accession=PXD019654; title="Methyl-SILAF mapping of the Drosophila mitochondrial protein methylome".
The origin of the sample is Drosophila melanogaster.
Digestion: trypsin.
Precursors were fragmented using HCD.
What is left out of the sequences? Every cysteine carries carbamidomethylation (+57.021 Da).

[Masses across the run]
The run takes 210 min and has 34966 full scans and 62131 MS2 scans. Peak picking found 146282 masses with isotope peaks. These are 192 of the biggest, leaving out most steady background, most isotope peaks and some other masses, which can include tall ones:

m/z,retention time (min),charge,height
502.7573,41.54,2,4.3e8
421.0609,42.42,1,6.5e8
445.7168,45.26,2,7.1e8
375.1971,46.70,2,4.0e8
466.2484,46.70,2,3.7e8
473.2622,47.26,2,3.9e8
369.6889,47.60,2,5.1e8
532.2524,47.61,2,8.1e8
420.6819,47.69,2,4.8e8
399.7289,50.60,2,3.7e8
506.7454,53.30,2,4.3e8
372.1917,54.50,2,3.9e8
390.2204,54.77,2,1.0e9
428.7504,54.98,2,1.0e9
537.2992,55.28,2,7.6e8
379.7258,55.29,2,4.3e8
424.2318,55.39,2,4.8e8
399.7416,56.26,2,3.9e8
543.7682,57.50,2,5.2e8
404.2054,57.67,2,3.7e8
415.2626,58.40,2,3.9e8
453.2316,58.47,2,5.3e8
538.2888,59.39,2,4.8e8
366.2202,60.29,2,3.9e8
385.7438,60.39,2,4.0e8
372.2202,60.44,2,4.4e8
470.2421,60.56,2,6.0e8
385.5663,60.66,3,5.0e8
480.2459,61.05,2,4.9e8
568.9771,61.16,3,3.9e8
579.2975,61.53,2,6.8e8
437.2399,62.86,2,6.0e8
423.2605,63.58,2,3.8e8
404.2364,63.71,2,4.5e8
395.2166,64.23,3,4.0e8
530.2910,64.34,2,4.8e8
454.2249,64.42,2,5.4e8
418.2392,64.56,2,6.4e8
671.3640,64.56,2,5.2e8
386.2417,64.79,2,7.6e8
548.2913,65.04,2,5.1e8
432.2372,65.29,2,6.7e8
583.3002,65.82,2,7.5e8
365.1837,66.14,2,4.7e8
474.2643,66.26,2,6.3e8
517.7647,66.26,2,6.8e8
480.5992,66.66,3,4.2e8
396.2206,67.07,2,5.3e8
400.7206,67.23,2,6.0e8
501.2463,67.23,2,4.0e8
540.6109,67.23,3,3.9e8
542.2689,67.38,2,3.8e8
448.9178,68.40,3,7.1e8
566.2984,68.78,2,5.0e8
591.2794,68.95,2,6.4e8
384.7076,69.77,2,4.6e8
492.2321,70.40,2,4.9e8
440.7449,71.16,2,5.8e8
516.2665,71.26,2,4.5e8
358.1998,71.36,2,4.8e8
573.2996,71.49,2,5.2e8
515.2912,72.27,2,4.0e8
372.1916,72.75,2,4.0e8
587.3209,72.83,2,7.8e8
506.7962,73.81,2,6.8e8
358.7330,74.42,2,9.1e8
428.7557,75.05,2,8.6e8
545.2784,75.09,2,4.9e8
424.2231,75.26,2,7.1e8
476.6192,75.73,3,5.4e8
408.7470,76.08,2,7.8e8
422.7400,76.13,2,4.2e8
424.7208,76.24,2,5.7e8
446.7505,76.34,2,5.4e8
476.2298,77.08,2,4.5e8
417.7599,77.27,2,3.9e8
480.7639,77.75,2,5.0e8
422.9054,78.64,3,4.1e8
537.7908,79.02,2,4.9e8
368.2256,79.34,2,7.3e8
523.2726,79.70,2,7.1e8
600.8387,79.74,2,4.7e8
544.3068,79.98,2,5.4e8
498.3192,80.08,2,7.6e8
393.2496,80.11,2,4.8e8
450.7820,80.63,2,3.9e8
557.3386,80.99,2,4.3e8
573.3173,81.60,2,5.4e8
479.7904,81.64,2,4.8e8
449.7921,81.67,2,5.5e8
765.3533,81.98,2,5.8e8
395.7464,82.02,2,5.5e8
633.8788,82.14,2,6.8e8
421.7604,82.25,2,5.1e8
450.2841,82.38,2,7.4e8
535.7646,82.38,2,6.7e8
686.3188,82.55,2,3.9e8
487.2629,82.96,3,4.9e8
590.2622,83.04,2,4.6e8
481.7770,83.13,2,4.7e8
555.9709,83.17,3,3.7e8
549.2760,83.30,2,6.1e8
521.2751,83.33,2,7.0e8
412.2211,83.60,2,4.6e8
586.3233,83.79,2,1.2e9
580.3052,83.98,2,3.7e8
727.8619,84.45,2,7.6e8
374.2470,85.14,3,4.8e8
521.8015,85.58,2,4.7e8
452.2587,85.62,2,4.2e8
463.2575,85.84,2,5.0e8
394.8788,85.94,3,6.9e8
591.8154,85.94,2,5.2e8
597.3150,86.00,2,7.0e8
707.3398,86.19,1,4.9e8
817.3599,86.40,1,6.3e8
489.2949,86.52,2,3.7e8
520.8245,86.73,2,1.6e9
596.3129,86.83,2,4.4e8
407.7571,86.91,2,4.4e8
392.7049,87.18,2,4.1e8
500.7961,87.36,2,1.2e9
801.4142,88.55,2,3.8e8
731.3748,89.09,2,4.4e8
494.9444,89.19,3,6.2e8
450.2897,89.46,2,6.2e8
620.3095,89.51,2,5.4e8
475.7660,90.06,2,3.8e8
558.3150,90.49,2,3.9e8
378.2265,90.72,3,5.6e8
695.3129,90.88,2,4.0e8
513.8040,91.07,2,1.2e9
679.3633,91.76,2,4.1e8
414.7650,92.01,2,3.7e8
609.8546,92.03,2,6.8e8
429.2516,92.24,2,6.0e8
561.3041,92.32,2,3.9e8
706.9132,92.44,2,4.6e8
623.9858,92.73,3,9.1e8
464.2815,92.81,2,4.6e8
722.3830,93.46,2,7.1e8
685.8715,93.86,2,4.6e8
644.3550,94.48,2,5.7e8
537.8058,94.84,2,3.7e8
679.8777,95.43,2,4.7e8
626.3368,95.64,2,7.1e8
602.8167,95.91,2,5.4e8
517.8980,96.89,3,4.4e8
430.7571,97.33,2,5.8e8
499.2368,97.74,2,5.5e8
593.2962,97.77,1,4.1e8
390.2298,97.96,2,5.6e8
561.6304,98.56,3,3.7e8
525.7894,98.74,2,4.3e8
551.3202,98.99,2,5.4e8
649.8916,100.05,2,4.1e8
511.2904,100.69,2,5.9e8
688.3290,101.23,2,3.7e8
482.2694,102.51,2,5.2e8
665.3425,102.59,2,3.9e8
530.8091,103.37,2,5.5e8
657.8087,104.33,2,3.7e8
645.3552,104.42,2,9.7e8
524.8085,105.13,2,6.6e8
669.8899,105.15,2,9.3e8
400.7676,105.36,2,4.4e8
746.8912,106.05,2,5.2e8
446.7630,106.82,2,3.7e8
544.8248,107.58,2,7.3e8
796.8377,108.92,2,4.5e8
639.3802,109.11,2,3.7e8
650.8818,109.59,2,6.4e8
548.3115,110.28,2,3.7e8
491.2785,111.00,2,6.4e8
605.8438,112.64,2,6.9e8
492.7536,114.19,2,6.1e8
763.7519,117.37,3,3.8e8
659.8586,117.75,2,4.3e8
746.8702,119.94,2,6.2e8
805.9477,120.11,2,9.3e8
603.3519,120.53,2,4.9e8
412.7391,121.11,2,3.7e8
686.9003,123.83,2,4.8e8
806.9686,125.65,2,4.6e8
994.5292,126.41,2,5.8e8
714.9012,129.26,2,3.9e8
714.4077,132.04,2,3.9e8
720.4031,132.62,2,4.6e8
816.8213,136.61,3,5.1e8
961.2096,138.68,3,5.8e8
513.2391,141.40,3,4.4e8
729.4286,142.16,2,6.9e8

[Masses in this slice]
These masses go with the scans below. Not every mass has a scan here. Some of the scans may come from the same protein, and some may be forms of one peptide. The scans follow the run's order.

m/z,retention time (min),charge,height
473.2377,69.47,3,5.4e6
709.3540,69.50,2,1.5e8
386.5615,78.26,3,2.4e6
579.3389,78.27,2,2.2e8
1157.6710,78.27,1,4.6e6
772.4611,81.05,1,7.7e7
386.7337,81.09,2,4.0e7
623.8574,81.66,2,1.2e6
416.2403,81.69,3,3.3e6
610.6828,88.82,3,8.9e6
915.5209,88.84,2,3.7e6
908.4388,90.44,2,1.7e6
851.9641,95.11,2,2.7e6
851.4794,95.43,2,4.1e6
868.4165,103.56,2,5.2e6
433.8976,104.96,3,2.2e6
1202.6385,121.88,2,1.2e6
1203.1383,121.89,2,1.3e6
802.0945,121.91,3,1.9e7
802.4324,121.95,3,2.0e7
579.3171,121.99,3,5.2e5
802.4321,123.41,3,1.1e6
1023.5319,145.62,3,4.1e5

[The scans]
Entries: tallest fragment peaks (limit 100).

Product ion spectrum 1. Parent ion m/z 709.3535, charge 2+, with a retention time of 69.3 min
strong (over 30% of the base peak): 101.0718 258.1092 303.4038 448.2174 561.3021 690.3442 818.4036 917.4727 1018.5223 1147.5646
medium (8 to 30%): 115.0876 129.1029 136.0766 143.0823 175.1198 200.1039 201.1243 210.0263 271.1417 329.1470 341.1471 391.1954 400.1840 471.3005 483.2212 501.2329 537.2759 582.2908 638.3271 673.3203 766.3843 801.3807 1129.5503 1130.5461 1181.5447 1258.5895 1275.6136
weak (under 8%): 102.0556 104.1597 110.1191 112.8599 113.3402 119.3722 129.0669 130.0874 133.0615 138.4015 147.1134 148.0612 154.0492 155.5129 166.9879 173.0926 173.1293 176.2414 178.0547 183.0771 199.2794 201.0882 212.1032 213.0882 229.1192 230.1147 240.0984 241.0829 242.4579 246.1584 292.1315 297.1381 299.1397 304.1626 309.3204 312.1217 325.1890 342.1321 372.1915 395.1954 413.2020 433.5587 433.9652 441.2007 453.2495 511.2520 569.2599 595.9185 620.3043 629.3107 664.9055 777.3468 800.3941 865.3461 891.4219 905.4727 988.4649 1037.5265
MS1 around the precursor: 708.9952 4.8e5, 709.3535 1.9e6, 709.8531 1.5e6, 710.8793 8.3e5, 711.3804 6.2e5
Peak identities: [(175.1198, "y1"), (304.1626, "y2"), (391.1954, "y3"), (448.2174, "y4"), (561.3021, "y5"), (690.3442, "y6"), (818.4036, "y7"), (917.4727, "y8"), (1018.5223, "y9"), (1147.5646, "y10"), (1275.6136, "y11"), (143.0823, "b2"), (271.1417, "b3"), (400.1840, "b4"), (501.2329, "b5"), (673.3203, "y6-NH3"), (800.3941, "y7-H2O"), (801.3807, "y7-NH3"), (1129.5503, "y10-H2O"), (1130.5461, "y10-NH3"), (1258.5895, "y11-NH3"), (629.3107, "y11-H2O^2+"), (483.2212, "b5-H2O"), (582.2908, "b6-H2O"), (115.0876, "a2"), (372.1915, "a4"), (173.1293, "internal TV-CO"), (200.1039, "internal AQ"), (201.1243, "internal TV"), (230.1147, "internal QE-CO"), (240.0984, "internal QE-H2O"), (258.1092, "internal QE"), (329.1470, "internal AQE"), (101.0718, "Q immonium"), (102.0556, "E immonium")]
What it could be: {"AAQETVQELGSER": "99%"}
Source protein: CG3603-PA (CG3603, B4F631)

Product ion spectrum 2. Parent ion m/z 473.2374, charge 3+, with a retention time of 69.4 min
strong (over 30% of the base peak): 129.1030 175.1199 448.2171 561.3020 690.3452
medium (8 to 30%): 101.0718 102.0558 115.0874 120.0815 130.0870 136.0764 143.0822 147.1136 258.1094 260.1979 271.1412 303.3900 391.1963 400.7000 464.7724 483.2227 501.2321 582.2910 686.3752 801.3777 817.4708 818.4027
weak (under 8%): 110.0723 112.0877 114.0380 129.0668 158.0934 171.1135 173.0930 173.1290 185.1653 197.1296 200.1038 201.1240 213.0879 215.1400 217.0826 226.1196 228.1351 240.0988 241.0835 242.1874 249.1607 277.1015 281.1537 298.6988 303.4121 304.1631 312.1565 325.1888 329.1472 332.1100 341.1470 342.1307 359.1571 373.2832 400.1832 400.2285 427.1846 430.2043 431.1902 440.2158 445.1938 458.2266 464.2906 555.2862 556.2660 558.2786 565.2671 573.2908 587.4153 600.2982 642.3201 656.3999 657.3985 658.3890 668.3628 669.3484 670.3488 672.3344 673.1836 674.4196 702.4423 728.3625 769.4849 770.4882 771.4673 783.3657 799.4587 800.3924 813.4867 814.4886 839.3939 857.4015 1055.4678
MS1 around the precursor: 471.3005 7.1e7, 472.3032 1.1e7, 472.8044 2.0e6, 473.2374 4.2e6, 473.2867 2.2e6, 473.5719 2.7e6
Same neutral mass as scan 1, in a different charge state and at about the same time. Shared peaks include scan 1's b5, y1, y2, y3, y4, y5, y6 and y7.
Peak identities: [(175.1199, "y1"), (304.1631, "y2"), (391.1963, "y3"), (448.2171, "y4"), (561.3020, "y5"), (281.1537, "y5^2+"), (690.3452, "y6"), (818.4027, "y7"), (143.0822, "b2"), (271.1412, "b3"), (400.1832, "b4"), (501.2321, "b5"), (600.2982, "b6"), (728.3625, "b7"), (857.4015, "b8"), (158.0934, "y1-NH3"), (430.2043, "y4-H2O"), (431.1902, "y4-NH3"), (672.3344, "y6-H2O"), (800.3924, "y7-H2O"), (801.3777, "y7-NH3"), (400.7000, "y7-H2O^2+"), (483.2227, "b5-H2O"), (582.2910, "b6-H2O"), (839.3939, "b8-H2O"), (115.0874, "a2"), (171.1135, "internal LG"), (173.1290, "internal TV-CO"), (200.1038, "internal AQ"), (201.1240, "internal TV"), (217.0826, "internal SE"), (228.1351, "internal VQ"), (240.0988, "internal QE-H2O"), (258.1094, "internal QE"), (329.1472, "internal AQE"), (341.1470, "internal QET-H2O"), (359.1571, "internal QET"), (458.2266, "internal QETV"), (101.0718, "Q immonium"), (102.0558, "E immonium"), (112.0877, "R-NH3 immonium")]
What it could be: {"AAQETVQELGSER": "99%"}
Source protein: CG3603-PA (CG3603, B4F631)

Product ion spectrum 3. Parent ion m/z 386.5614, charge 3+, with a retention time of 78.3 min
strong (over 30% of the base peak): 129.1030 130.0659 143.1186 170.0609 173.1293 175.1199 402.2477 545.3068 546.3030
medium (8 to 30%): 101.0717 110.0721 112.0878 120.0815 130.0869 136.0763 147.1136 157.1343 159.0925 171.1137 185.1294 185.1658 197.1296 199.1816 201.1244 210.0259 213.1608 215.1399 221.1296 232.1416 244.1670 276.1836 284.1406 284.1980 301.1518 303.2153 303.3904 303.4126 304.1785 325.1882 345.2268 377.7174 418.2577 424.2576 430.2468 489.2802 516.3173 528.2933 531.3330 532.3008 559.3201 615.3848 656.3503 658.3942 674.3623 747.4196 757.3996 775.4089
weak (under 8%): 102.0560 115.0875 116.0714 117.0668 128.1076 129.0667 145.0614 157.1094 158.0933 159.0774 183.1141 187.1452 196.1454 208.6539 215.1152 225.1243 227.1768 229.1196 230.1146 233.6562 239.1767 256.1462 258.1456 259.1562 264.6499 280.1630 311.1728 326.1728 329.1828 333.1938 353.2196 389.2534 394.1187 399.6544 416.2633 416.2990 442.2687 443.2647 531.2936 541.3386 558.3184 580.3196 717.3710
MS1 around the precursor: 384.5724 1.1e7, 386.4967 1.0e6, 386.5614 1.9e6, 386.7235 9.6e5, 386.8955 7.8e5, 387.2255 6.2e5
Peak identities: [(175.1199, "y1"), (232.1416, "y2"), (345.2268, "y3"), (402.2477, "y4"), (489.2802, "y5"), (546.3030, "y6"), (674.3623, "y8"), (775.4089, "y9"), (171.1137, "b2"), (284.1980, "b3"), (541.3386, "b6"), (157.1094, "y1-H2O"), (158.0933, "y1-NH3"), (215.1152, "y2-NH3"), (528.2933, "y6-H2O"), (264.6499, "y6-H2O^2+"), (656.3503, "y8-H2O"), (757.3996, "y9-H2O"), (143.1186, "a2"), (230.1146, "internal TGA"), (258.1456, "internal VTG"), (329.1828, "internal VTGA"), (112.0878, "R-NH3 immonium")]
What it could be: {"VALVTGAGSGIGR": "99%"}
Source protein: CG3603-PA (CG3603, B4F631)

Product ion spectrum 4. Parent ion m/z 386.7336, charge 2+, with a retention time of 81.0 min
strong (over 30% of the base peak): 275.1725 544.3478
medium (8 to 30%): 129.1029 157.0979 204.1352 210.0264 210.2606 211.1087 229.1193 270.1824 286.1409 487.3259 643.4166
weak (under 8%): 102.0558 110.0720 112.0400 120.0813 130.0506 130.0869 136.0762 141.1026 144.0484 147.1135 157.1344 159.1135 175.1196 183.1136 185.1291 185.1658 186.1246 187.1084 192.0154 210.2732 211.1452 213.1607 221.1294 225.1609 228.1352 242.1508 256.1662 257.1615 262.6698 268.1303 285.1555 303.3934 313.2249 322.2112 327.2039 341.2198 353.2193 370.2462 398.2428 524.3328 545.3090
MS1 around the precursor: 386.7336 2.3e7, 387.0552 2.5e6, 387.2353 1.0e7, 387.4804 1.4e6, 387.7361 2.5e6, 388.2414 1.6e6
Peak identities: [(147.1135, "y1"), (204.1352, "y2"), (275.1725, "y3"), (487.3259, "y5"), (544.3478, "y6"), (643.4166, "y7"), (322.2112, "y7^2+"), (130.0506, "b1"), (229.1193, "b2"), (286.1409, "b3"), (129.1029, "y1-H2O"), (130.0869, "y1-NH3"), (186.1246, "y2-H2O"), (187.1084, "y2-NH3"), (257.1615, "y3-H2O"), (370.2462, "y4-H2O"), (211.1087, "b2-H2O"), (268.1303, "b3-H2O"), (102.0558, "a1"), (157.0979, "internal VG"), (157.1344, "internal LA-CO"), (185.1291, "internal LA"), (185.1658, "internal VL-CO"), (213.1607, "internal VL"), (242.1508, "internal LAG"), (256.1662, "internal VGV"), (270.1824, "internal GVL"), (341.2198, "internal GVLA")]
What it could be: {"[Acetyl]-SVGVLAGK": "99%"}
Source protein: CG3603-PA (CG3603, B4F631)

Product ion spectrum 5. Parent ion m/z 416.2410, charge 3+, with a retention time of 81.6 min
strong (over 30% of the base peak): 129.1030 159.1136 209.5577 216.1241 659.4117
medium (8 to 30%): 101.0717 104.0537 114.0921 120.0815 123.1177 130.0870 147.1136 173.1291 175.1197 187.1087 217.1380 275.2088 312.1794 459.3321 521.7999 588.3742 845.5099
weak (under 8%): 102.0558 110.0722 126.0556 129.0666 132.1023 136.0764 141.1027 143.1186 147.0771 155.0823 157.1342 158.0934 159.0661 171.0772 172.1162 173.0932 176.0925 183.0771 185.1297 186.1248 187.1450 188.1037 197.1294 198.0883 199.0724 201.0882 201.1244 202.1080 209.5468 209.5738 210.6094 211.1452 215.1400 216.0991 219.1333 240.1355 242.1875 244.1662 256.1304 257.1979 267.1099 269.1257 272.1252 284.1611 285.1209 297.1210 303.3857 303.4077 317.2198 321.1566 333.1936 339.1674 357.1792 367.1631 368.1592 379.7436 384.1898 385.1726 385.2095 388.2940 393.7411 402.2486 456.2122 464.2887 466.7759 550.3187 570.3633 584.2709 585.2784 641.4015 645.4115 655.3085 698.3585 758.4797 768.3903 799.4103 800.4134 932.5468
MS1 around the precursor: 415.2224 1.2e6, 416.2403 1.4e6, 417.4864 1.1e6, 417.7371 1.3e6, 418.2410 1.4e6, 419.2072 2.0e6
Peak identities: [(147.1136, "y1"), (275.2088, "y2"), (388.2940, "y3"), (459.3321, "y4"), (588.3742, "y5"), (659.4117, "y6"), (758.4797, "y7"), (379.7436, "y7^2+"), (845.5099, "y8"), (932.5468, "y9"), (466.7759, "y9^2+"), (187.1087, "b2"), (129.1030, "y1-H2O"), (130.0870, "y1-NH3"), (257.1979, "y2-H2O"), (570.3633, "y5-H2O"), (641.4015, "y6-H2O"), (521.7999, "y10-H2O^2+"), (384.1898, "b4-H2O"), (385.1726, "b4-NH3"), (159.1136, "a2"), (272.1252, "internal AEA"), (385.2095, "internal AEAL"), (101.0717, "Q immonium"), (102.0558, "E immonium")]
What it could be: {"SVQSSVAEALKK": "99%"}
Source protein: CG3603-PA (CG3603, B4F631)

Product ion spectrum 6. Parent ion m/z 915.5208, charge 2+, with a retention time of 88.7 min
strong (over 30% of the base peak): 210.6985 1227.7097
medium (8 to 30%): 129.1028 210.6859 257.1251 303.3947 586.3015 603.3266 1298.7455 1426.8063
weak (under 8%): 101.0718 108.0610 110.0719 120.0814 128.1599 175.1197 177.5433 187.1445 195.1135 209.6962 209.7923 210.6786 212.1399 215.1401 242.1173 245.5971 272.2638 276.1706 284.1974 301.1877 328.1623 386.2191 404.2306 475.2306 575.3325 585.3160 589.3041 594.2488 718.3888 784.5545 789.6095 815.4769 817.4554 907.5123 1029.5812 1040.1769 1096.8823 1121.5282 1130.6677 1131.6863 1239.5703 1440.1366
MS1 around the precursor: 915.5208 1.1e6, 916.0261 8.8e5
Peak identities: [(175.1197, "y1"), (718.3888, "y7"), (817.4554, "y8"), (1227.7097, "y12"), (1298.7455, "y13"), (1426.8063, "y14"), (276.1706, "b2"), (404.2306, "b3"), (603.3266, "b5"), (386.2191, "b3-H2O"), (585.3160, "b5-H2O"), (586.3015, "b5-NH3"), (575.3325, "a5"), (187.1445, "internal TI-CO"), (215.1401, "internal TI"), (257.1251, "internal QQ"), (328.1623, "internal QQA"), (475.2306, "internal FQQA"), (101.0718, "Q immonium"), (120.0814, "F immonium")]
What it could be: {"KFQQAPTIVVNSAGITR": "99%"}
Source protein: CG3603-PA (CG3603, B4F631)

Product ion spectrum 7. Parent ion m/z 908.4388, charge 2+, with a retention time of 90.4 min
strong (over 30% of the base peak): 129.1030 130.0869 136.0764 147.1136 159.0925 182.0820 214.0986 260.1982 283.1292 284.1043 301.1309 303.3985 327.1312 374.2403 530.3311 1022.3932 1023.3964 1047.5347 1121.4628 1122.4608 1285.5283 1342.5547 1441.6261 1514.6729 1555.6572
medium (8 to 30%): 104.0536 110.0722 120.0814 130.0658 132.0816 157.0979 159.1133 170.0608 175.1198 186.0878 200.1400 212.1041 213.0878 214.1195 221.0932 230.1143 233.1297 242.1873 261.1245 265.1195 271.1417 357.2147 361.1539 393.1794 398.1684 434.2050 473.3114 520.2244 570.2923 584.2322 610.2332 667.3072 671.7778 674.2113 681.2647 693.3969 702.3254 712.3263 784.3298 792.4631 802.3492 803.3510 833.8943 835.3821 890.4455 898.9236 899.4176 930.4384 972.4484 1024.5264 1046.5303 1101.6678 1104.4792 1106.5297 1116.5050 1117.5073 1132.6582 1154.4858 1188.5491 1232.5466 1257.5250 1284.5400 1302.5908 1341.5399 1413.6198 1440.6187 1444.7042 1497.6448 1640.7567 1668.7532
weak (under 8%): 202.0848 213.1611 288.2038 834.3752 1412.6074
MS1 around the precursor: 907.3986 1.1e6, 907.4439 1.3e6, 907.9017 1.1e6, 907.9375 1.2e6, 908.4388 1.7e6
Peak identities: [(147.1136, "y1"), (260.1982, "y2"), (374.2403, "y3"), (473.3114, "y4"), (530.3311, "y5"), (693.3969, "y6"), (792.4631, "y7"), (1022.3932, "b8"), (1121.4628, "b9"), (1341.5399, "b11"), (1440.6187, "b12"), (834.3752, "b14^2+"), (129.1030, "y1-H2O"), (130.0869, "y1-NH3"), (242.1873, "y2-H2O"), (357.2147, "y3-NH3"), (898.9236, "parent-NH3^2+"), (271.1417, "internal GVN"), (434.2050, "internal YGVN"), (104.0536, "M immonium"), (136.0764, "Y immonium"), (899.4176, "parent-NH3^2+ 13C"), (1023.3964, "b8 13C"), (1122.4608, "b9 13C"), (1342.5547, "b11 13C"), (1441.6261, "b12 13C")]
What it could be: {"MPERDYDDVYGVNLK selected as M+2": "90%"}
Source protein: CG3603-PA (CG3603, B4F631)

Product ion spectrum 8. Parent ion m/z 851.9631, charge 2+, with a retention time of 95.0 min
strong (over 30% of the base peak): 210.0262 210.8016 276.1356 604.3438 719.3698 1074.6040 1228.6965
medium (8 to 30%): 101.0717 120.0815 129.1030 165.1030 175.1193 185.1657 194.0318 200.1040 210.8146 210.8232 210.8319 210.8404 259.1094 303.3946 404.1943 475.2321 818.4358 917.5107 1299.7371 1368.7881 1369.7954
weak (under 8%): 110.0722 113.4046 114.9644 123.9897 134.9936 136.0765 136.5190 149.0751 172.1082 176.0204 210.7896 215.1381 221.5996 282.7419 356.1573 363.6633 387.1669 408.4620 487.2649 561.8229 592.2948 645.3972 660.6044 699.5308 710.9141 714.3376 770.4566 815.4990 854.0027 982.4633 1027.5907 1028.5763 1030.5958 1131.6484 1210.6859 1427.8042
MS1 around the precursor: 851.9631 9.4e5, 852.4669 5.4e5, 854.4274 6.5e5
Peak identities: [(175.1193, "y1"), (604.3438, "y6"), (719.3698, "y7"), (818.4358, "y8"), (917.5107, "y9"), (1030.5958, "y10"), (1131.6484, "y11"), (1228.6965, "y12"), (1299.7371, "y13"), (1427.8042, "y14"), (276.1356, "b2"), (404.1943, "b3"), (475.2321, "b4"), (1210.6859, "y12-H2O"), (259.1094, "b2-NH3"), (387.1669, "b3-NH3"), (101.0717, "Q immonium"), (120.0815, "F immonium")]
What it could be: {"FQQAPTIVVN[Deamidated]SAGITR": "99%"}
Source protein: CG3603-PA (CG3603, B4F631)

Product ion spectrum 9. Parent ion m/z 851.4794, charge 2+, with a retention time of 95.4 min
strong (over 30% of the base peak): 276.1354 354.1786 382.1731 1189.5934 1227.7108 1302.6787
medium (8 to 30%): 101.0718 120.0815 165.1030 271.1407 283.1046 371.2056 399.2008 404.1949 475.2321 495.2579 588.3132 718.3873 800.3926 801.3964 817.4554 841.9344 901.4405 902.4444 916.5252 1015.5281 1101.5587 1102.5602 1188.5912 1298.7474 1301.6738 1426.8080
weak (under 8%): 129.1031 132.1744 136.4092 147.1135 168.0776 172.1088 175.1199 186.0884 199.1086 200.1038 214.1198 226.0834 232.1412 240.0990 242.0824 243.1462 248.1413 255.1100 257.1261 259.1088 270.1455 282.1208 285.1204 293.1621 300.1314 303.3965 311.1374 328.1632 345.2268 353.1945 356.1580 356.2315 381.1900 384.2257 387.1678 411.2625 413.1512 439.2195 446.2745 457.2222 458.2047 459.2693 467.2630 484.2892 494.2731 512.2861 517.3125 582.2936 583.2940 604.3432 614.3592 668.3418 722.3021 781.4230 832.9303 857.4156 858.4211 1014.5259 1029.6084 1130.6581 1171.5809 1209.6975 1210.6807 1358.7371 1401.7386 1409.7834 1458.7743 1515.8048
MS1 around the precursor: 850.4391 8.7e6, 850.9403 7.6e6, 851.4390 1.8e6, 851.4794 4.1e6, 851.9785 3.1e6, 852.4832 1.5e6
Compared with scan 8, this peptide measures about 0.97 Da lighter. Recurring here: that scan's b2, b3, b4, y1 and y6. Shifted by that mass: scan 8's y7 to 718.3873, y8 to 817.4554, y9 to 916.5252, y10 to 1029.6084, y11 to 1130.6581.
Peak identities: [(175.1199, "y1"), (446.2745, "y4"), (517.3125, "y5"), (604.3432, "y6"), (718.3873, "y7"), (817.4554, "y8"), (916.5252, "y9"), (1029.6084, "y10"), (1130.6581, "y11"), (1227.7108, "y12"), (614.3592, "y12^2+"), (1298.7474, "y13"), (1426.8080, "y14"), (276.1354, "b2"), (404.1949, "b3"), (475.2321, "b4"), (1209.6975, "y12-H2O"), (1210.6807, "y12-NH3"), (1409.7834, "y14-NH3"), (259.1088, "b2-NH3"), (387.1678, "b3-NH3"), (457.2222, "b4-H2O"), (458.2047, "b4-NH3"), (248.1413, "a2"), (270.1455, "internal APT"), (328.1632, "internal QQA"), (411.2625, "internal PTIV"), (101.0718, "Q immonium"), (120.0815, "F immonium")]
What it could be: {"FQQAPTIVVNSAGITR": "90%"}
Source protein: CG3603-PA (CG3603, B4F631)
Probably co-isolated: QGGGVISSITPDENLGR (2+, m/z 850.44): b2 186.0884, y2 232.1412, b4 300.1314, y3 345.2268, b5 399.2008, y4 459.2693, b6 512.2861, y5 588.3132, y7 800.3926, y8 901.4405, y9 1014.5259, y10 1101.5587, y11 1188.5912, y12 1301.6738

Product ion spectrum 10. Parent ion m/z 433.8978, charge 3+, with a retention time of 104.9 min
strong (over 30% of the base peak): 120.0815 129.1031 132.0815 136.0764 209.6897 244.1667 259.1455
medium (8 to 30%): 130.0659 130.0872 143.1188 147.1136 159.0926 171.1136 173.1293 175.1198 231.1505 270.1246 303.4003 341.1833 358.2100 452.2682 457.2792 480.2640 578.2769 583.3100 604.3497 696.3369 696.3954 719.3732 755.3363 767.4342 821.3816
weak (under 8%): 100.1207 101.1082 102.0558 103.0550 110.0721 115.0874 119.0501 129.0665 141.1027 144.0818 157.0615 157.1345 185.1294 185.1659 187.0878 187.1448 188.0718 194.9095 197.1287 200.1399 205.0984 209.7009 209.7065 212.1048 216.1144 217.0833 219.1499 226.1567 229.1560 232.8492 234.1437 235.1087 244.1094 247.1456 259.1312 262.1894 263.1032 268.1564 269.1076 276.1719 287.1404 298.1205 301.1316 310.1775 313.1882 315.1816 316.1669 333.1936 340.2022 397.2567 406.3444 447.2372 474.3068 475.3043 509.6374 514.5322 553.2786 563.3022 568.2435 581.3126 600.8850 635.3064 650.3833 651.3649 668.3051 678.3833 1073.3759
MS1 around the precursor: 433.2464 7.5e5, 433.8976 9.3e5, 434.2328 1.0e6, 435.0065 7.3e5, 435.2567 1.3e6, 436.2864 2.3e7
Peak identities: [(147.1136, "y1"), (244.1667, "y2"), (358.2100, "y3"), (457.2792, "y4"), (604.3497, "y5"), (719.3732, "y6"), (276.1719, "b2"), (333.1936, "b3"), (480.2640, "b4"), (581.3126, "b5"), (696.3369, "b6"), (129.1031, "y1-H2O"), (130.0872, "y1-NH3"), (226.1567, "y2-H2O"), (340.2022, "y3-H2O"), (341.1833, "y3-NH3"), (259.1455, "b2-NH3"), (315.1816, "b3-H2O"), (316.1669, "b3-NH3"), (563.3022, "b5-H2O"), (101.1082, "a1"), (452.2682, "a4"), (120.0815, "F immonium")]
What it could be: {"KFGFTDFVNPK": "99%"}
Source protein: Alcohol dehydrogenase class-3 (Fdh, P46415)

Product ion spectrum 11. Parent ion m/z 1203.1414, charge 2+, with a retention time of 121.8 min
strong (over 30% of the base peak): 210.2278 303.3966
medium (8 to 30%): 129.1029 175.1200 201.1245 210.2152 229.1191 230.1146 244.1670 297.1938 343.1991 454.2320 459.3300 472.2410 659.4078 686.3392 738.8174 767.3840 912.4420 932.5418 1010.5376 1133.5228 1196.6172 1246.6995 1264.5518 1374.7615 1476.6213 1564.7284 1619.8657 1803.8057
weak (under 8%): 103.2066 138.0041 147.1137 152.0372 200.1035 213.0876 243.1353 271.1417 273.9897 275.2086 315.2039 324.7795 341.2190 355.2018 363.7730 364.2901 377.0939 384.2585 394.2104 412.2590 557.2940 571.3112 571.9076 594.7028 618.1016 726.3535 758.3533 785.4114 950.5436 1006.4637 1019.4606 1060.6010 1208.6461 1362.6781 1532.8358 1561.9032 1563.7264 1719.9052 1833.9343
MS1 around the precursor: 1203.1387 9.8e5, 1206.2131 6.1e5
Peak identities: [(147.1137, "y1"), (275.2086, "y2"), (459.3300, "y4"), (659.4078, "y6"), (932.5418, "y9"), (1060.6010, "y10"), (1246.6995, "y12"), (1374.7615, "y13"), (1532.8358, "y15"), (1619.8657, "y16"), (230.1146, "b3"), (343.1991, "b4"), (472.2410, "b5"), (571.3112, "b6"), (686.3392, "b7"), (785.4114, "b8"), (129.1029, "y1-H2O"), (454.2320, "b5-H2O"), (315.2039, "a4")]
What it could be: {"SAALEVDVSSAQSVQSSVAEALKK selected as M+1": "99%"}
Source protein: CG3603-PA (CG3603, B4F631)

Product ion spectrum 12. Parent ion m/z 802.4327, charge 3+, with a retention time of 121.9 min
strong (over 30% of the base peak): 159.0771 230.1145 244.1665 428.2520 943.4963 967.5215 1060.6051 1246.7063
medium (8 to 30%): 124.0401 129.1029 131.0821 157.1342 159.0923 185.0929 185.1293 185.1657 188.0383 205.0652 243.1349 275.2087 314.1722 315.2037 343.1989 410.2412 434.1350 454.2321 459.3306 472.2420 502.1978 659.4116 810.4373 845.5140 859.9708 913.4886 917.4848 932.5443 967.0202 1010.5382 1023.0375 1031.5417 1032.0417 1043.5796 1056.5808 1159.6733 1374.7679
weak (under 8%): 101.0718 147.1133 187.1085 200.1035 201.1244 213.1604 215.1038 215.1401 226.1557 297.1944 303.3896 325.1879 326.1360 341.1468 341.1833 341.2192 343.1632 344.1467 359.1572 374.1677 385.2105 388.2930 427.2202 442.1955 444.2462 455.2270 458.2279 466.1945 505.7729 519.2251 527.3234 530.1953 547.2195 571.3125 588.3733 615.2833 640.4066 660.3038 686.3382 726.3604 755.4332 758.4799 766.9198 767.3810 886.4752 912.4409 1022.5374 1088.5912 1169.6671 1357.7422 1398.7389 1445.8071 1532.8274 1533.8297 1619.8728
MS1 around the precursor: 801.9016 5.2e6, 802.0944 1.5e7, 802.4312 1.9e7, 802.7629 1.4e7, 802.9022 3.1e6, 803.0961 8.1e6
Peak identities: [(147.1133, "y1"), (275.2087, "y2"), (388.2930, "y3"), (459.3306, "y4"), (588.3733, "y5"), (659.4116, "y6"), (758.4799, "y7"), (845.5140, "y8"), (932.5443, "y9"), (1060.6051, "y10"), (1159.6733, "y11"), (1246.7063, "y12"), (1374.7679, "y13"), (1445.8071, "y14"), (1532.8274, "y15"), (766.9198, "y15^2+"), (1619.8728, "y16"), (810.4373, "y16^2+"), (859.9708, "y17^2+"), (917.4848, "y18^2+"), (967.0202, "y19^2+"), (1031.5417, "y20^2+"), (159.0771, "b2"), (230.1145, "b3"), (343.1989, "b4"), (472.2420, "b5"), (571.3125, "b6"), (686.3382, "b7"), (129.1029, "y1-H2O"), (1043.5796, "y10-NH3"), (1357.7422, "y13-NH3"), (1022.5374, "y20-H2O^2+"), (325.1879, "b4-H2O"), (454.2321, "b5-H2O"), (131.0821, "a2"), (315.2037, "a4"), (444.2462, "a5"), (157.1342, "internal AL-CO"), (185.1293, "internal AL"), (187.1085, "internal VS"), (200.1035, "internal AQ"), (215.1038, "internal VD"), (215.1401, "internal LE-CO"), (243.1349, "internal LE"), (314.1722, "internal ALE"), (326.1360, "internal EVD-H2O"), (344.1467, "internal EVD"), (374.1677, "internal SSAQ"), (385.2105, "internal AALE"), (101.0718, "Q immonium"), (967.5215, "y19^2+ 13C"), (1023.0375, "y20-H2O^2+ 13C"), (1032.0417, "y20^2+ 13C"), (1533.8297, "y15 13C")]
What it could be: {"SAALEVDVSSAQSVQSSVAEALKK selected as M+1": "99%"}
Source protein: CG3603-PA (CG3603, B4F631)

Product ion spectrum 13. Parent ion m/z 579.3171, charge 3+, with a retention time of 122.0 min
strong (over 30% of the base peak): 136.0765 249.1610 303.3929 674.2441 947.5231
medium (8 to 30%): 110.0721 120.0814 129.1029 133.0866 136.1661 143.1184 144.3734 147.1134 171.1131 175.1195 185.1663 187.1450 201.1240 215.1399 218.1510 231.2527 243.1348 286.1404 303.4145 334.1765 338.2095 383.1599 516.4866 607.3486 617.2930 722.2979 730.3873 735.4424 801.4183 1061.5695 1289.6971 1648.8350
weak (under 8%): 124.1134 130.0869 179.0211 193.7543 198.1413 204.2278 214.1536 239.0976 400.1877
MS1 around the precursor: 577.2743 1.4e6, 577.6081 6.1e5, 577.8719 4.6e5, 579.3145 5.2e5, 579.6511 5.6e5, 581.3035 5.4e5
Peak identities: [(147.1134, "y1"), (218.1510, "y2"), (607.3486, "y5"), (735.4424, "y6"), (947.5231, "y8"), (1061.5695, "y9"), (1289.6971, "y11"), (730.3873, "y13^2+"), (334.1765, "b3"), (129.1029, "y1-H2O"), (130.0869, "y1-NH3"), (201.1240, "y2-NH3"), (249.1610, "a2"), (143.1184, "internal GI-CO"), (171.1131, "internal GI"), (215.1399, "internal EL-CO"), (243.1348, "internal EL"), (286.1404, "internal GID"), (617.2930, "internal PDKFE"), (120.0814, "F immonium"), (136.0765, "Y immonium")]
What it could be: {"IYGIDINPDKFELAK": "99%"}
Source protein: Alcohol dehydrogenase class-3 (Fdh, P46415)

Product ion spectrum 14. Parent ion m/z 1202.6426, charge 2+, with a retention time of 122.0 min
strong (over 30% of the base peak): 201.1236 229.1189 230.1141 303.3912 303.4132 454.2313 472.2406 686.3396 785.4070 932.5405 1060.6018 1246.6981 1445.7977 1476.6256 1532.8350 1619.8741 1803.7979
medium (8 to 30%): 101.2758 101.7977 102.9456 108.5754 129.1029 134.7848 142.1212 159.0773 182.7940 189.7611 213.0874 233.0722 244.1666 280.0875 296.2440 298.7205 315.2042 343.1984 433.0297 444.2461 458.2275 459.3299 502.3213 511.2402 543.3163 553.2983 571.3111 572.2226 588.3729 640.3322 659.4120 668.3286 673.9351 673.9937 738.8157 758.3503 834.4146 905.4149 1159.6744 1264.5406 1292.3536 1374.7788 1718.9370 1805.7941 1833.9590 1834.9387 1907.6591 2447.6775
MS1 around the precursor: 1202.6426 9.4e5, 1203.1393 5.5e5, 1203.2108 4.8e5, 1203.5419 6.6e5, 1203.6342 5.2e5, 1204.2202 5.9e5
Against scan 5, this peptide measures about 1157.57 Da heavier. Shared peaks include scan 5's y4, y5, y6 and y9.
Peak identities: [(459.3299, "y4"), (588.3729, "y5"), (659.4120, "y6"), (932.5405, "y9"), (1060.6018, "y10"), (1159.6744, "y11"), (1246.6981, "y12"), (1374.7788, "y13"), (1445.7977, "y14"), (1532.8350, "y15"), (1619.8741, "y16"), (1718.9370, "y17"), (1833.9590, "y18"), (159.0773, "b2"), (230.1141, "b3"), (343.1984, "b4"), (472.2406, "b5"), (571.3111, "b6"), (686.3396, "b7"), (785.4070, "b8"), (129.1029, "y1-H2O"), (454.2313, "b5-H2O"), (553.2983, "b6-H2O"), (668.3286, "b7-H2O"), (315.2042, "a4"), (444.2461, "a5"), (543.3163, "a6"), (201.1236, "internal EV-CO"), (229.1189, "internal EV")]
What it could be: {"SAALEVDVSSAQSVQSSVAEALKK": "99%"}
Source protein: CG3603-PA (CG3603, B4F631)

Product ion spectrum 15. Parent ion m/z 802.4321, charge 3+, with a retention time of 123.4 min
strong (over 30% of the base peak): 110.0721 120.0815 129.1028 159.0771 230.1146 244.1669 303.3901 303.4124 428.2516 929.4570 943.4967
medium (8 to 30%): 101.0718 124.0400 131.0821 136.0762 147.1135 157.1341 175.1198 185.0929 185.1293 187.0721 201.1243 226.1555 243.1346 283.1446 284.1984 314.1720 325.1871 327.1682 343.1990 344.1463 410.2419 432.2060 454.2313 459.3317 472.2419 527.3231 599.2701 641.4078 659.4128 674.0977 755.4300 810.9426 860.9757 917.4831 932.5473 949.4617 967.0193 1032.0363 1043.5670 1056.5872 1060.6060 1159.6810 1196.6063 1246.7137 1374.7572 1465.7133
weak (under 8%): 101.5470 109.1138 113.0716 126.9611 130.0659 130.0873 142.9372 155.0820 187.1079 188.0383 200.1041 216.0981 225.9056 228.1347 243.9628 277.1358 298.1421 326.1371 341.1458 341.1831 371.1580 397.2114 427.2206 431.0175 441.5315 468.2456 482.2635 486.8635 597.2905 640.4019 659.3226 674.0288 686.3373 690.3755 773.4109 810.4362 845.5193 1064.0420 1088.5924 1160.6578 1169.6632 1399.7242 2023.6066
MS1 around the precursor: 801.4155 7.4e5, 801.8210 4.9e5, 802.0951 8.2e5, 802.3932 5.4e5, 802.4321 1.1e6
Peak identities: [(147.1135, "y1"), (459.3317, "y4"), (659.4128, "y6"), (845.5193, "y8"), (932.5473, "y9"), (1060.6060, "y10"), (1159.6810, "y11"), (1246.7137, "y12"), (1374.7572, "y13"), (810.4362, "y16^2+"), (917.4831, "y18^2+"), (967.0193, "y19^2+"), (159.0771, "b2"), (230.1146, "b3"), (343.1990, "b4"), (472.2419, "b5"), (686.3373, "b7"), (129.1028, "y1-H2O"), (130.0873, "y1-NH3"), (641.4078, "y6-H2O"), (325.1871, "b4-H2O"), (454.2313, "b5-H2O"), (131.0821, "a2"), (314.1720, "internal ALE"), (326.1371, "internal EVD-H2O"), (344.1463, "internal EVD"), (101.0718, "Q immonium"), (810.9426, "y16^2+ 13C")]
What it could be: {"SAALEVDVSSAQSVQSSVAEALKK selected as M+1": "99%"}
Source protein: CG3603-PA (CG3603, B4F631)

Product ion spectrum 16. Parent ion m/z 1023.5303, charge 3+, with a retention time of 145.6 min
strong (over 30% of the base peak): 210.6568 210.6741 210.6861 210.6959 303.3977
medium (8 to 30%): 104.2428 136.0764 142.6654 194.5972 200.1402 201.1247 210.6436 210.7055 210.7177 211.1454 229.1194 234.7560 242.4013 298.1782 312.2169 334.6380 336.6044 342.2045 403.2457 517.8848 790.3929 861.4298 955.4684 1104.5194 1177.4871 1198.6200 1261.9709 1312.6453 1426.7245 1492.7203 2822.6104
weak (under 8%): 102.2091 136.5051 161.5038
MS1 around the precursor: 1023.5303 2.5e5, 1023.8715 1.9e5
Peak identities: [(790.3929, "y6"), (861.4298, "y7"), (1104.5194, "y9"), (229.1194, "b2"), (342.2045, "b3"), (1312.6453, "b11"), (201.1247, "a2")]
What it could be: {"DLLVDEFITHELPLSQINEAFDLMHK selected as M+1": "60%"}
Source protein: Alcohol dehydrogenase class-3 (Fdh, P46415), if the peptide is right

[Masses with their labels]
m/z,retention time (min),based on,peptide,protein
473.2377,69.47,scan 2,AAQETVQELGSER,CG3603-PA (B4F631)
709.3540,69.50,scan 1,AAQETVQELGSER,CG3603-PA (B4F631)
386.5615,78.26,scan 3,VALVTGAGSGIGR,CG3603-PA (B4F631)
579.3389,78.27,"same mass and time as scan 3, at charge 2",VALVTGAGSGIGR,CG3603-PA (B4F631)
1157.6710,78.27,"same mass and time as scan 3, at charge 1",VALVTGAGSGIGR,CG3603-PA (B4F631)
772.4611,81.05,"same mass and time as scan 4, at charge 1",[Acetyl]-SVGVLAGK,CG3603-PA (B4F631)
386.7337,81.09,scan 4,[Acetyl]-SVGVLAGK,CG3603-PA (B4F631)
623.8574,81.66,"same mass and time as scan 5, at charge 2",SVQSSVAEALKK,CG3603-PA (B4F631)
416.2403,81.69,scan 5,SVQSSVAEALKK,CG3603-PA (B4F631)
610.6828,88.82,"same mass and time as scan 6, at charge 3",KFQQAPTIVVNSAGITR,CG3603-PA (B4F631)
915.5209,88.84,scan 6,KFQQAPTIVVNSAGITR,CG3603-PA (B4F631)
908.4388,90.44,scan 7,MPERDYDDVYGVNLK selected as M+2,CG3603-PA (B4F631)
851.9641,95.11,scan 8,FQQAPTIVVN[Deamidated]SAGITR,CG3603-PA (B4F631)
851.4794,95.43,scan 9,FQQAPTIVVNSAGITR,CG3603-PA (B4F631)
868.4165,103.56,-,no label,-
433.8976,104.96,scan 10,KFGFTDFVNPK,Fdh
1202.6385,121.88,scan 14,SAALEVDVSSAQSVQSSVAEALKK,CG3603-PA (B4F631)
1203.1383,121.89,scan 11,SAALEVDVSSAQSVQSSVAEALKK selected as M+1,CG3603-PA (B4F631)
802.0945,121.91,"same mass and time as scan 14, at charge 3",SAALEVDVSSAQSVQSSVAEALKK,CG3603-PA (B4F631)
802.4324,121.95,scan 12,SAALEVDVSSAQSVQSSVAEALKK selected as M+1,CG3603-PA (B4F631)
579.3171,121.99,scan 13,IYGIDINPDKFELAK,Fdh
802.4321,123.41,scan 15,SAALEVDVSSAQSVQSSVAEALKK selected as M+1,CG3603-PA (B4F631)
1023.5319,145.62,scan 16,DLLVDEFITHELPLSQINEAFDLMHK selected as M+1 (uncertain),"Fdh, if the peptide is right"

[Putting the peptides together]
- Scans 1, 2, 3, 4, 5, 6, 7, 8, 9, 11, 12, 14 and 15: 8 peptides of CG3603-PA (CG3603, B4F631). These scans cover residues 2-22, 44-96 and 103-117 of its 249 residues.
- Scans 10 and 13: 2 peptides of Alcohol dehydrogenase class-3 (Fdh, P46415). These scans cover residues 222-247 of its 379 residues. Scan 16 may belong here too.